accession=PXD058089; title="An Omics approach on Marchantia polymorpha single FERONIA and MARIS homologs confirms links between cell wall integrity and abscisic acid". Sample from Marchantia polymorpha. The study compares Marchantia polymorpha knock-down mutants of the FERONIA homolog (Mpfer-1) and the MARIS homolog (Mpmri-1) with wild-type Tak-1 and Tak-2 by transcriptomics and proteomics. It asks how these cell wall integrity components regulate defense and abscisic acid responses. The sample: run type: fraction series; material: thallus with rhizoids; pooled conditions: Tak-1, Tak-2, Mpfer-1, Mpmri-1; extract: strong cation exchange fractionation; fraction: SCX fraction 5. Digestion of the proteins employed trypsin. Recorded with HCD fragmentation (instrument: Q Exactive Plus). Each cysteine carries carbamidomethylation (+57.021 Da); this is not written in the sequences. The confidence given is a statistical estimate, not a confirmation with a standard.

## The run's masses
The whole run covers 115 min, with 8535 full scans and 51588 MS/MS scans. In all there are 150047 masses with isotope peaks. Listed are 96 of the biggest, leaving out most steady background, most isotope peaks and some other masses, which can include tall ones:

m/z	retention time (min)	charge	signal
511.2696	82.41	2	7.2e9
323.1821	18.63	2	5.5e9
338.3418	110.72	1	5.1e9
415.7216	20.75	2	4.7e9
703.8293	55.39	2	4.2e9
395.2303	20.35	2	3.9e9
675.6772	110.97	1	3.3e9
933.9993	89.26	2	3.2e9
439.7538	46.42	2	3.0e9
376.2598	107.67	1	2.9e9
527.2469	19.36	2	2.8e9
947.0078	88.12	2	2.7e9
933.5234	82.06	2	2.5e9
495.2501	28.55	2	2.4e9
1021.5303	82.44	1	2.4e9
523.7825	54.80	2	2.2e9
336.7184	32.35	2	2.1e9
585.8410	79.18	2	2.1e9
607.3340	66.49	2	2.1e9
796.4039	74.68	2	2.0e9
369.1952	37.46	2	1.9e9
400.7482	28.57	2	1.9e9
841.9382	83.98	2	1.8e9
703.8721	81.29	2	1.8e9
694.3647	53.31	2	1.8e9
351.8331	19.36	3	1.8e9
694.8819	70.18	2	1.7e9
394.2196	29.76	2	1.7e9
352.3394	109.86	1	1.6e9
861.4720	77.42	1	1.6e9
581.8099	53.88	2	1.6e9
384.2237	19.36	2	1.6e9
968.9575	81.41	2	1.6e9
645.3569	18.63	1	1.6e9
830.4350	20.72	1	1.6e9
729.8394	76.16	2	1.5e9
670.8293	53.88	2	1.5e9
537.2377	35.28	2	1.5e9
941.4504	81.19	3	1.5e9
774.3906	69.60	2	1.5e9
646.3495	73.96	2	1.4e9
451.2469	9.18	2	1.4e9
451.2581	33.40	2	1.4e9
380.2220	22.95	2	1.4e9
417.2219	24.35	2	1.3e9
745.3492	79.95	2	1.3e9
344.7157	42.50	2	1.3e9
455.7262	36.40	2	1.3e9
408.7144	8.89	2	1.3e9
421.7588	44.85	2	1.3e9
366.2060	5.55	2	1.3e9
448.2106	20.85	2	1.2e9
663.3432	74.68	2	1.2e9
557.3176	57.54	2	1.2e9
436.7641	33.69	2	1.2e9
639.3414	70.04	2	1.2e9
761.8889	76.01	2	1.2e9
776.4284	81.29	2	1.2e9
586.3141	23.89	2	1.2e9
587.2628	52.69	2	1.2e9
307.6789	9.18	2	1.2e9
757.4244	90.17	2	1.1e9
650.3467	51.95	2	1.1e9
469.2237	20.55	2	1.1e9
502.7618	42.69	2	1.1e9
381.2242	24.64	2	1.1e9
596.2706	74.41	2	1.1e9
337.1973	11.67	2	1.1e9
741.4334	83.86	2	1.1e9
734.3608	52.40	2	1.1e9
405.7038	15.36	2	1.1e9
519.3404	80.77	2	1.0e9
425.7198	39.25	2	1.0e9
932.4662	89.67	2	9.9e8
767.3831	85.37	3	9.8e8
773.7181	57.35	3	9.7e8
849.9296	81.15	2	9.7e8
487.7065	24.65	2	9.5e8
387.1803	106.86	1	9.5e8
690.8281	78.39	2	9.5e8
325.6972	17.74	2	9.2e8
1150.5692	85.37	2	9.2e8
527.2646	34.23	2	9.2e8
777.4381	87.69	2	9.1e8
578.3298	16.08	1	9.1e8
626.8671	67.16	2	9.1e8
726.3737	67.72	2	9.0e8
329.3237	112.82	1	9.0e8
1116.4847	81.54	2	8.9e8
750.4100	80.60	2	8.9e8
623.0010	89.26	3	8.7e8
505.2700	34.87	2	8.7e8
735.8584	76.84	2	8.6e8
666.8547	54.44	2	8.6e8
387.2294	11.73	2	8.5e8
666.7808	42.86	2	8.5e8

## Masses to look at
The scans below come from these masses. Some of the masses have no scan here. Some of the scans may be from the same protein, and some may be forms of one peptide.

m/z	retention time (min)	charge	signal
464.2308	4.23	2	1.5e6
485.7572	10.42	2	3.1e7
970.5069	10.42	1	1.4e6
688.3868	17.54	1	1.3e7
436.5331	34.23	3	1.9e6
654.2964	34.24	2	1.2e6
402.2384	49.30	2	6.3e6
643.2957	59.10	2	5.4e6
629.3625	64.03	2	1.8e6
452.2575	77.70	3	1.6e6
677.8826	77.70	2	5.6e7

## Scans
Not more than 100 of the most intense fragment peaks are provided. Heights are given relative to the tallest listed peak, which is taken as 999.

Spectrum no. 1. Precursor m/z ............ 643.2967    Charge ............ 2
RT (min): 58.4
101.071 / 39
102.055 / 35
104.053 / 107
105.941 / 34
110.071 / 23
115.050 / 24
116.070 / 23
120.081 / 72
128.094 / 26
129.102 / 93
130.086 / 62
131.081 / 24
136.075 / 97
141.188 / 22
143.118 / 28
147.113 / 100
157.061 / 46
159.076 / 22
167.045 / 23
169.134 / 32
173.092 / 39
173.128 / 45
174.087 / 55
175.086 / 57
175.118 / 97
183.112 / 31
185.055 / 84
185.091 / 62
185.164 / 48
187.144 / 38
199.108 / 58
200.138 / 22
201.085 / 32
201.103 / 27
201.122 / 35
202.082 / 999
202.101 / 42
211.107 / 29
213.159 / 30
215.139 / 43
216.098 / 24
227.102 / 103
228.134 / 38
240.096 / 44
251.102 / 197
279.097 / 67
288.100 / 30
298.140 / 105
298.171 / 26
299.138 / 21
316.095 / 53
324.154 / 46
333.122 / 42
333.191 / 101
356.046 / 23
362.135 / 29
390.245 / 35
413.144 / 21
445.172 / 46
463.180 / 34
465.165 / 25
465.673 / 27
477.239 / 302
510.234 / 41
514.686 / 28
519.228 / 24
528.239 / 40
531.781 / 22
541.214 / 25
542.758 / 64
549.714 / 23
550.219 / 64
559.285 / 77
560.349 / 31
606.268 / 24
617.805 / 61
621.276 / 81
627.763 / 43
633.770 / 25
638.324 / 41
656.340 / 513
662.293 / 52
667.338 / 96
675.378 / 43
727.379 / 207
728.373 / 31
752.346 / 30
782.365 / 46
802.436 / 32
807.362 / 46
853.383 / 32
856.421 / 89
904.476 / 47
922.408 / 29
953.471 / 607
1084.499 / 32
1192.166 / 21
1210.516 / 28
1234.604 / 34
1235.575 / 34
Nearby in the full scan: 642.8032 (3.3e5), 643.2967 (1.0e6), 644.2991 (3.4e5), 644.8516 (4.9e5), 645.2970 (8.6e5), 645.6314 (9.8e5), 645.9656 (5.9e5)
Peaks accounted for:
y1 +K: 147.113
y2 +W: 333.191
y4 +PE: 559.285
y5 +P: 656.340
y6 +A: 727.379
y7 +E: 856.421
y8 +P: 953.471
y8++: 477.239
y9++ +M: 542.758
b2 +SN: 202.082
b3 +M: 333.122
y1-H2O: 129.102
y1-NH3: 130.086
y5-H2O: 638.324
b2-NH3: 185.055
b3-NH3: 316.095
b4-NH3: 413.144
a2: 174.087
int(EA-CO): 173.092
int(PE-CO): 199.108
int(EA): 201.085
int(PE): 227.102
int(PEA): 298.140
int(PPE): 324.154
int(PPEW): 510.234
Imm-E: 102.055
Imm-M: 104.053
First choice: SNMPEAPPEWK (prob. 0.99)
Source protein: indole-3-glycerol-phosphate synthase (Mp_3g00950, A0AAF6AW30)
Apparently also in the isolation window: DYTTIVGDGTTQDAVSKR, 3+, precursor 642.98. Ions: y1 175.118, b2 279.097, y3 390.245, y5 560.349, y6 675.378, b9 922.408, y12 1234.604

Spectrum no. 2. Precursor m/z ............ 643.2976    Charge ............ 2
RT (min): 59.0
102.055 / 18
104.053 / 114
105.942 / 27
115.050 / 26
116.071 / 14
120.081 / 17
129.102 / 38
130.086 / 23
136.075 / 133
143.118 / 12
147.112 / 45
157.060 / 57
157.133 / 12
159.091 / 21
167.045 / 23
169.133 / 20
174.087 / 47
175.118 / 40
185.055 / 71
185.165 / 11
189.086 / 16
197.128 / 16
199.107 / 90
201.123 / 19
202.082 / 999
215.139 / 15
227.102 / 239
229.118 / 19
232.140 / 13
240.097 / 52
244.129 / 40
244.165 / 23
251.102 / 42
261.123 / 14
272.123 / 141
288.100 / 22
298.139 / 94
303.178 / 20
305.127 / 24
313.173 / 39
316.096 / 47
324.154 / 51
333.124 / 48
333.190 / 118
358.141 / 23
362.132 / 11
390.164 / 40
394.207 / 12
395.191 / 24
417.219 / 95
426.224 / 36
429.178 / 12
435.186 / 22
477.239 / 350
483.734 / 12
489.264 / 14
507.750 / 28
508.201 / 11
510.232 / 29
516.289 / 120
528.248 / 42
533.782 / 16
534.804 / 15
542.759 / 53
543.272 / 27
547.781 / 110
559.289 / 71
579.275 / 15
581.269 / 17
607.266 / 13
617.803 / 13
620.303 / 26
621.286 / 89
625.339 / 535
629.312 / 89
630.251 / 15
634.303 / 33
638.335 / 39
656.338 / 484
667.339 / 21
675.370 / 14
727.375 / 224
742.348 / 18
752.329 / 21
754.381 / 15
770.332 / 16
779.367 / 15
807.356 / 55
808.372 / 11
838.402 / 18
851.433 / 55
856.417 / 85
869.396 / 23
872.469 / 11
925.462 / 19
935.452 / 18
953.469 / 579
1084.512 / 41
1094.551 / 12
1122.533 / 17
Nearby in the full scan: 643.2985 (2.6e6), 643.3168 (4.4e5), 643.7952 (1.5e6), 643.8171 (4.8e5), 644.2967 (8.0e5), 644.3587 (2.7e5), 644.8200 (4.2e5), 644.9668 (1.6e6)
Same precursor as scan 1. Recurring here: scan 1's y2, y4, y5, y6, y7, y8, y8++ and y9++.
Peaks accounted for:
y1 +K: 147.112
y2 +W: 333.190
y4 +PE: 559.289
y5 +P: 656.338
y6 +A: 727.375
y7 +E: 856.417
y8 +P: 953.469
y8++: 477.239
y9 +M: 1084.512
y9++: 542.759
b2 +SN: 202.082
b3 +M: 333.124
b6 +PEA: 630.251
y1-H2O: 129.102
y1-NH3: 130.086
y5-H2O: 638.335
y7-H2O: 838.402
y8-H2O: 935.452
b2-NH3: 185.055
b3-NH3: 316.096
a2: 174.087
a3: 305.127
int(PE-CO): 199.107
int(PE): 227.102
int(PEA): 298.139
int(PPE): 324.154
int(MPE): 358.141
int(PEAP): 395.191
int(MPEA): 429.178
int(PPEW): 510.232
int(PEAPPE): 621.286
Imm-E: 102.055
Imm-M: 104.053
Imm-W: 159.091
First choice: SNMPEAPPEWK (prob. 0.99)
Source protein: indole-3-glycerol-phosphate synthase (Mp_3g00950, A0AAF6AW30)

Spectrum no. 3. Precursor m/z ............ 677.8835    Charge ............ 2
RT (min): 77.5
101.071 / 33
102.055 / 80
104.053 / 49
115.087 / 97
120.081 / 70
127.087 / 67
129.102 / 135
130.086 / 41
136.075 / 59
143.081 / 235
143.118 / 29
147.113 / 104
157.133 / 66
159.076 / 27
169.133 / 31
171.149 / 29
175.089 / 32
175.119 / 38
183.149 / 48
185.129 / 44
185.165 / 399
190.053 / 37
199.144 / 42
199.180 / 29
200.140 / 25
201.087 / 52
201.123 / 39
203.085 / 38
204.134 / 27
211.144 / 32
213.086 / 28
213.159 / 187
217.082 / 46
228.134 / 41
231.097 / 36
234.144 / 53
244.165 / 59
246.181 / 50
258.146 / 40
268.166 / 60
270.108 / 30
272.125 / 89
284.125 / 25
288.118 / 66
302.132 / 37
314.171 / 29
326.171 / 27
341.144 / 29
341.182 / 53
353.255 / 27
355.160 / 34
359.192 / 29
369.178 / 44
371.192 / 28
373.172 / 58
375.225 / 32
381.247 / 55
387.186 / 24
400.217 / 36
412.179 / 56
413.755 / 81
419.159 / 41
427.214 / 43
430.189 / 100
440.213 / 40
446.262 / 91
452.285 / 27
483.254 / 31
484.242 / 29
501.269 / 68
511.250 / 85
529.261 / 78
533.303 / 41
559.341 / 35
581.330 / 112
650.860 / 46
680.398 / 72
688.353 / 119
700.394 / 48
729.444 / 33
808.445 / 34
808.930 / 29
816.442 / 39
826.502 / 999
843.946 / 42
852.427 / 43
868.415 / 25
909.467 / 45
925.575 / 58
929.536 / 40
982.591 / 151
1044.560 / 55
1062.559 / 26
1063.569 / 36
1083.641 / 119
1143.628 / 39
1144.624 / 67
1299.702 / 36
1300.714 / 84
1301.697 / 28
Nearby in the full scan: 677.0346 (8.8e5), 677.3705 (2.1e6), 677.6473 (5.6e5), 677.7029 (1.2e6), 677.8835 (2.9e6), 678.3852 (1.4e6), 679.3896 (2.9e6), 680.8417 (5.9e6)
Peaks accounted for:
y1 +K: 147.113
y2 +V: 246.181
y3 +E: 375.225
y4 +A: 446.262
y5 +I: 559.341
y7 +GL: 729.444
y8 +P: 826.502
y8++: 413.755
y9 +V: 925.575
y10 +G: 982.591
y11 +T: 1083.641
b2 +AA: 143.081
b3 +E: 272.125
b4 +T: 373.172
b5 +G: 430.189
b6 +V: 529.261
y1-H2O: 129.102
y1-NH3: 130.086
b4-H2O: 355.160
b5-H2O: 412.179
b6-H2O: 511.250
a2: 115.087
a6: 501.269
int(TGV): 258.146
int(PGL): 268.166
int(ETG-H2O): 270.108
int(AET-H2O): 284.125
int(ETG): 288.118
int(AET): 302.132
int(IAE): 314.171
int(PGLI): 381.247
int(ETGV): 387.186
int(PGLIA): 452.285
int(PGLIAE): 581.330
Imm-E: 102.055
First choice: AAETGVPGLIAEVK (prob. 0.99)
Source protein: indole-3-glycerol-phosphate synthase (Mp_3g00950, A0AAF6AW30)
Apparently also in the isolation window: VIMASEVGVVDIKPEEVSK, 3+, precursor 677.03. Ions: b2 213.159, y2 234.144, y6 688.353, y7 816.442, y9 1044.560, y10 1143.628

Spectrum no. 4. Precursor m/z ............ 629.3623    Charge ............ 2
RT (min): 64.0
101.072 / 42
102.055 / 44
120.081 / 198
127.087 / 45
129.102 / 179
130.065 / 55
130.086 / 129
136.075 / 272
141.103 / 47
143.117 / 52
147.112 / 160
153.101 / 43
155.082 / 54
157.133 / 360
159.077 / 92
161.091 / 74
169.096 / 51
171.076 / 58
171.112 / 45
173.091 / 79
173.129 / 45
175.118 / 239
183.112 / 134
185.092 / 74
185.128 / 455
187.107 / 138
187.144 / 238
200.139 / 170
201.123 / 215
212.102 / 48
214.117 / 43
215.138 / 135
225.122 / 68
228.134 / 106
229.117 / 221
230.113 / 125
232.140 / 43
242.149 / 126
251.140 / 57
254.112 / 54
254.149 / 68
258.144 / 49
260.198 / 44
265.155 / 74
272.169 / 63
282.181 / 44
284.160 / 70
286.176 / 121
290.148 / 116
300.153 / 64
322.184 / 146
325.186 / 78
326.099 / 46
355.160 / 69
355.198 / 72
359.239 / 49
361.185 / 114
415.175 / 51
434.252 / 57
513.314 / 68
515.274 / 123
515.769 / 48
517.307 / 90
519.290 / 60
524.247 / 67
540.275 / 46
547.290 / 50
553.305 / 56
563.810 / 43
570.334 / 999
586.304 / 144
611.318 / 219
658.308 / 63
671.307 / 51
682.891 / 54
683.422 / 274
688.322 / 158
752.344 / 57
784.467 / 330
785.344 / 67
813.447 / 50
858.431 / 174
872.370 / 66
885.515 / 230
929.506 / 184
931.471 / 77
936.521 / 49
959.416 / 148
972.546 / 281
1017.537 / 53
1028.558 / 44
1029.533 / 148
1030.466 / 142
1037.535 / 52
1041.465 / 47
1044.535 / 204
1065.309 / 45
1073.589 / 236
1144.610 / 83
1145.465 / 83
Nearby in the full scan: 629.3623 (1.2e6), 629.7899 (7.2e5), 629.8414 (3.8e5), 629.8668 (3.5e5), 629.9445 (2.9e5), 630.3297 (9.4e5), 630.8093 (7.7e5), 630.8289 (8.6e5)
Peaks accounted for:
y1 +R: 175.118
y3 +LA: 359.239
y5 +PN: 570.334
y6 +L: 683.422
y7 +T: 784.467
y8 +T: 885.515
y9 +S: 972.546
y10 +T: 1073.589
b2 +LA: 185.128
b3 +T: 286.176
y5-NH3: 553.305
y8-H2O++: 434.252
y11-H2O++: 563.810
b4-H2O: 355.198
a2: 157.133
int(LPN): 325.186
First choice: LATSTTLPNLAR (prob. 0.99)
Source protein: non-specific serine/threonine protein kinase (Mp_7g18010, A0AAF6C0Y3)
Apparently also in the isolation window: TISVGLPTEEGR, 2+, precursor 629.83. Ions: b2 215.138, y2 232.140, y3 361.185, y6 688.322, y8 858.431, y10 1044.535

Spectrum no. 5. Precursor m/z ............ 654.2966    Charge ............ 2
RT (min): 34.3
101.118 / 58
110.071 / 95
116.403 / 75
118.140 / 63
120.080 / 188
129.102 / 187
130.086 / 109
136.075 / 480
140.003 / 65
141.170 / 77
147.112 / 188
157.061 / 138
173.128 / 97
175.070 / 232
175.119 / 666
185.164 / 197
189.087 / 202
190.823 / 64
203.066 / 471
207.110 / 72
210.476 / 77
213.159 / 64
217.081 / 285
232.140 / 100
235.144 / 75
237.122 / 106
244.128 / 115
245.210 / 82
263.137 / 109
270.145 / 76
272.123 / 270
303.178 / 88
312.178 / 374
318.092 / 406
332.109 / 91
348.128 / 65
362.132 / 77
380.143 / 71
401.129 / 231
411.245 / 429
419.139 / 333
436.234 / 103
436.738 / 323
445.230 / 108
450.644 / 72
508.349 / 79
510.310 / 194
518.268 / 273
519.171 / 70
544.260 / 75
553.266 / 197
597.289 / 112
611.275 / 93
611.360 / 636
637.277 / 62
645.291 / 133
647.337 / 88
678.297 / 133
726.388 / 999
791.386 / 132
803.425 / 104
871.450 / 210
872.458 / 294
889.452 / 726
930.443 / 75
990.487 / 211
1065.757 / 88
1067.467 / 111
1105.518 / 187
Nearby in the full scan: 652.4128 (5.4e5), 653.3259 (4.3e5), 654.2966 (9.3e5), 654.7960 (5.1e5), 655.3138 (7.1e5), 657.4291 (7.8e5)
Peaks accounted for:
y1 +R: 175.119
y2 +H: 312.178
y3 +V: 411.245
y4 +V: 510.310
y5 +T: 611.360
y6 +D: 726.388
y7 +Y: 889.452
y7++: 445.230
y9 +DT: 1105.518
y9++: 553.266
b2 +SD: 203.066
b3 +D: 318.092
b4 +T: 419.139
y9-H2O++: 544.260
b4-H2O: 401.129
a2: 175.070
precursor-H2O++: 645.291
int(DT-CO): 189.087
int(DT): 217.081
int(DDT): 332.109
int(DTY-H2O): 362.132
int(DTY): 380.143
Imm-H: 110.071
Imm-Y: 136.075
First choice: SDDTYDTVVHR (prob. 0.99)
Source protein: non-specific serine/threonine protein kinase (Mp_7g18010, A0AAF6C0Y3)

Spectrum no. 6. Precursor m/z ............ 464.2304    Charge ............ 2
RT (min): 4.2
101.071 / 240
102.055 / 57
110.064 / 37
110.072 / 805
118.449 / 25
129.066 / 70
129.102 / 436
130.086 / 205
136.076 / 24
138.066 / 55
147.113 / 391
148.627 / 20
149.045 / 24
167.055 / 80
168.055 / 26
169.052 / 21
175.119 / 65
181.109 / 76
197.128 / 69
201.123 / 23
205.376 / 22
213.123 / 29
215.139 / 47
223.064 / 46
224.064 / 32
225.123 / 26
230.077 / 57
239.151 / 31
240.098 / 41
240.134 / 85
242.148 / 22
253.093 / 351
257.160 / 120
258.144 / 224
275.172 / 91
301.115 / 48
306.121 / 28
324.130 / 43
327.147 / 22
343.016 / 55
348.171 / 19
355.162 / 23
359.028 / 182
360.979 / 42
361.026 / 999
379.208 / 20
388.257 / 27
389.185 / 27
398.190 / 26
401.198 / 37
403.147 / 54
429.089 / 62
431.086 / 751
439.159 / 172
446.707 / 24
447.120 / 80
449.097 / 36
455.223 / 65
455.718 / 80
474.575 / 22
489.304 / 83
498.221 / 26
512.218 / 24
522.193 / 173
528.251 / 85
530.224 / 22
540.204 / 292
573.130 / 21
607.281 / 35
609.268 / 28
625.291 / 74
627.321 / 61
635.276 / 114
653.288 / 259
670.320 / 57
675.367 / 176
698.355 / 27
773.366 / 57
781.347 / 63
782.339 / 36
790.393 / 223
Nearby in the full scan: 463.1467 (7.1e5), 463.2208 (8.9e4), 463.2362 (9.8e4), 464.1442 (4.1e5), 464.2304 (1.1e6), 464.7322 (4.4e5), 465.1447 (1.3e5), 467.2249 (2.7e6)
Peaks accounted for:
y1 +K: 147.113
y2 +Q: 275.172
y3 +L: 388.257
y4 +T: 489.304
y6 +AD: 675.367
y7 +D: 790.393
b2 +HD: 253.093
b3 +A: 324.130
b4 +D: 439.159
b5 +T: 540.204
b6 +L: 653.288
b6++: 327.147
b7 +Q: 781.347
y1-H2O: 129.102
y1-NH3: 130.086
y2-H2O: 257.160
y2-NH3: 258.144
y7-NH3: 773.366
b3-H2O: 306.121
b5-H2O: 522.193
b6-H2O: 635.276
a6: 625.291
precursor-H2O++: 455.223
precursor-NH3++: 455.718
int(TL-H2O): 197.128
int(TL): 215.139
int(LQ): 242.148
int(DADT): 403.147
Imm-Q: 101.071
Imm-H: 110.072
First choice: HDADTLQK (prob. 0.99)
Source protein: non-specific serine/threonine protein kinase (Mp_7g18010, A0AAF6C0Y3)
Apparently also in the isolation window: DNAVSEHR, 2+, precursor 464.22. Ions: y1 175.119, b2 230.077, b3 301.115, y4 528.251, y5 627.321, y6 698.355

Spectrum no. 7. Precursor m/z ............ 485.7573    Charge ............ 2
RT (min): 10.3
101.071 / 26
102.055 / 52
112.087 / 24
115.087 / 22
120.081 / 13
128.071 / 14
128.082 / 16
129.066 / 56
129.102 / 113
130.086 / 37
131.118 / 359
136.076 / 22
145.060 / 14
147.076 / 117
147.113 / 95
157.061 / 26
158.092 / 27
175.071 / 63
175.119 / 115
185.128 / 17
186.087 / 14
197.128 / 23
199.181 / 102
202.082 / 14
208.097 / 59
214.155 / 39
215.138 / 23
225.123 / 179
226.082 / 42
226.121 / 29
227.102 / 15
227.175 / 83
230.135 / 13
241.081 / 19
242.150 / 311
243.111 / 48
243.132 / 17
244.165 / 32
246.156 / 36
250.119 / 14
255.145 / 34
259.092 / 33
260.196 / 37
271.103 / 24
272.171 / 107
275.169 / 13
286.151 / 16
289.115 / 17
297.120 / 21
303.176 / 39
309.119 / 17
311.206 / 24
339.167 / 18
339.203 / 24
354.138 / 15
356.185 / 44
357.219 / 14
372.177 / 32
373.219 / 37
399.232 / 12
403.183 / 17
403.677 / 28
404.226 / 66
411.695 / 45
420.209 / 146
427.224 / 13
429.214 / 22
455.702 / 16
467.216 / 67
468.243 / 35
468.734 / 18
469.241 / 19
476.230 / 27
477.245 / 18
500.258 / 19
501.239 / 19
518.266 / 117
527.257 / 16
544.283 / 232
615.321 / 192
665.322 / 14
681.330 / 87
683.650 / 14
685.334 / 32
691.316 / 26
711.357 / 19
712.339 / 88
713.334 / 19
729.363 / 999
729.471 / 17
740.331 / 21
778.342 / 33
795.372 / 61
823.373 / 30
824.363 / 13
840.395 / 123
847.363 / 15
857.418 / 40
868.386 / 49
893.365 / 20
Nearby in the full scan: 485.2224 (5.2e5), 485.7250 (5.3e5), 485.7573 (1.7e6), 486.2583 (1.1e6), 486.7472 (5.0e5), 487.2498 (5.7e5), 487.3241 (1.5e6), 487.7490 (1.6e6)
Peaks accounted for:
y1 +R: 175.119
y2 +P: 272.171
y3 +T: 373.219
y5 +GN: 544.283
y6 +A: 615.321
y7 +N: 729.363
y8 +Q: 857.418
y8++: 429.214
b2 +LQ: 242.150
y1-NH3: 158.092
y2-NH3: 255.145
y5-NH3: 527.257
y7-H2O: 711.357
y7-NH3: 712.339
y8-NH3: 840.395
y8-H2O++: 420.209
b2-NH3: 225.123
b3-NH3: 339.167
b7-H2O: 681.330
a2: 214.155
precursor-NH3++: 477.245
int(AG): 129.066
int(NA): 186.087
Imm-Q: 101.071
Imm-R-NH3: 112.087
First choice: LQNAGNTPR (prob. 0.99)
Source protein: indole-3-glycerol-phosphate synthase (Mp_3g00950, A0AAF6AW30)

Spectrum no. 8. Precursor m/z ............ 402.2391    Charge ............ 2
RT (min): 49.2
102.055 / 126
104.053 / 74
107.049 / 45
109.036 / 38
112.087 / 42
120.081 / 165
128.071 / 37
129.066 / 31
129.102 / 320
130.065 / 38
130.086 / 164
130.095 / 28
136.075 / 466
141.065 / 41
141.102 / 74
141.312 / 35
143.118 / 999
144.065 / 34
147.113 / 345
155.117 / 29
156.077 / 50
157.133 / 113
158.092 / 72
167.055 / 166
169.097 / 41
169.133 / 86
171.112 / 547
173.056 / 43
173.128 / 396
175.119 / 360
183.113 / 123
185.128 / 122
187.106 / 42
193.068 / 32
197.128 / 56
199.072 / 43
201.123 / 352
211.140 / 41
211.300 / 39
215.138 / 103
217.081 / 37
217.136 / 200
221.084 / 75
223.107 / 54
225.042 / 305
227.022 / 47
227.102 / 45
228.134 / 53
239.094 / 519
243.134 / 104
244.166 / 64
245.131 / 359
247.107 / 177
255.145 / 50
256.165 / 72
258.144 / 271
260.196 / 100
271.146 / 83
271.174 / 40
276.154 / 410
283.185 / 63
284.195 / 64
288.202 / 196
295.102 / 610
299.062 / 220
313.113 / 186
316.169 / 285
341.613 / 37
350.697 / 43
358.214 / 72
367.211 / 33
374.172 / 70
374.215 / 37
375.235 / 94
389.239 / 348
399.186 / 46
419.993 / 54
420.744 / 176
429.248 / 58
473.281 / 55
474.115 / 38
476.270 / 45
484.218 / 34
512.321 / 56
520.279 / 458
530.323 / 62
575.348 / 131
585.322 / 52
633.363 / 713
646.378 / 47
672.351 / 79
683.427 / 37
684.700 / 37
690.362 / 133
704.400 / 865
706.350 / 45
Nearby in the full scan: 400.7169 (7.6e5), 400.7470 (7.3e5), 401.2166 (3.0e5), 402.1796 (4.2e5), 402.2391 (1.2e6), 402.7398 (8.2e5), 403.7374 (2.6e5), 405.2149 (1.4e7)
Peaks accounted for:
y1 +K: 147.113
y2 +E: 276.154
y3 +I: 389.239
y4 +M: 520.279
y5 +L: 633.363
y6 +A: 704.400
b2 +VA: 171.112
b3 +L: 284.195
y1-H2O: 129.102
y1-NH3: 130.086
y2-H2O: 258.144
a2: 143.118
int(ALM): 316.169
int(LMI): 358.214
int(MIE): 374.172
Imm-E: 102.055
Imm-M: 104.053
First choice: VALMIEK (prob. 0.99)
Source protein: indole-3-glycerol-phosphate synthase (Mp_3g00950, A0AAF6AW30)

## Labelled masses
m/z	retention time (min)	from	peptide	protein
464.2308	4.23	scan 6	HDADTLQK	non-specific serine/threonine protein kinase (A0AAF6C0Y3)
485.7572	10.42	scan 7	LQNAGNTPR	indole-3-glycerol-phosphate synthase (A0AAF6AW30)
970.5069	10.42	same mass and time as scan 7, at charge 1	LQNAGNTPR	indole-3-glycerol-phosphate synthase (A0AAF6AW30)
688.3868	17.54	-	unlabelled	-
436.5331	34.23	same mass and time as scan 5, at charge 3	SDDTYDTVVHR	non-specific serine/threonine protein kinase (A0AAF6C0Y3)
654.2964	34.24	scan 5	SDDTYDTVVHR	non-specific serine/threonine protein kinase (A0AAF6C0Y3)
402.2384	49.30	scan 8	VALMIEK	indole-3-glycerol-phosphate synthase (A0AAF6AW30)
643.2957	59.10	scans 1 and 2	SNMPEAPPEWK	indole-3-glycerol-phosphate synthase (A0AAF6AW30)
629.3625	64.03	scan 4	LATSTTLPNLAR	non-specific serine/threonine protein kinase (A0AAF6C0Y3)
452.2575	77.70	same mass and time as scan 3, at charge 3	AAETGVPGLIAEVK	indole-3-glycerol-phosphate synthase (A0AAF6AW30)
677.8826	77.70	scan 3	AAETGVPGLIAEVK	indole-3-glycerol-phosphate synthase (A0AAF6AW30)

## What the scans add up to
- Scans 1, 2, 3, 7 and 8: 4 peptides of indole-3-glycerol-phosphate synthase (Mp_3g00950, A0AAF6AW30). These scans cover residues 86-96, 103-109, 134-142 and 189-202 of its 427 residues.
- Scans 4, 5 and 6: 3 peptides of non-specific serine/threonine protein kinase (Mp_7g18010, A0AAF6C0Y3). These scans cover residues 36-46, 433-440 and 659-670 of its 709 residues.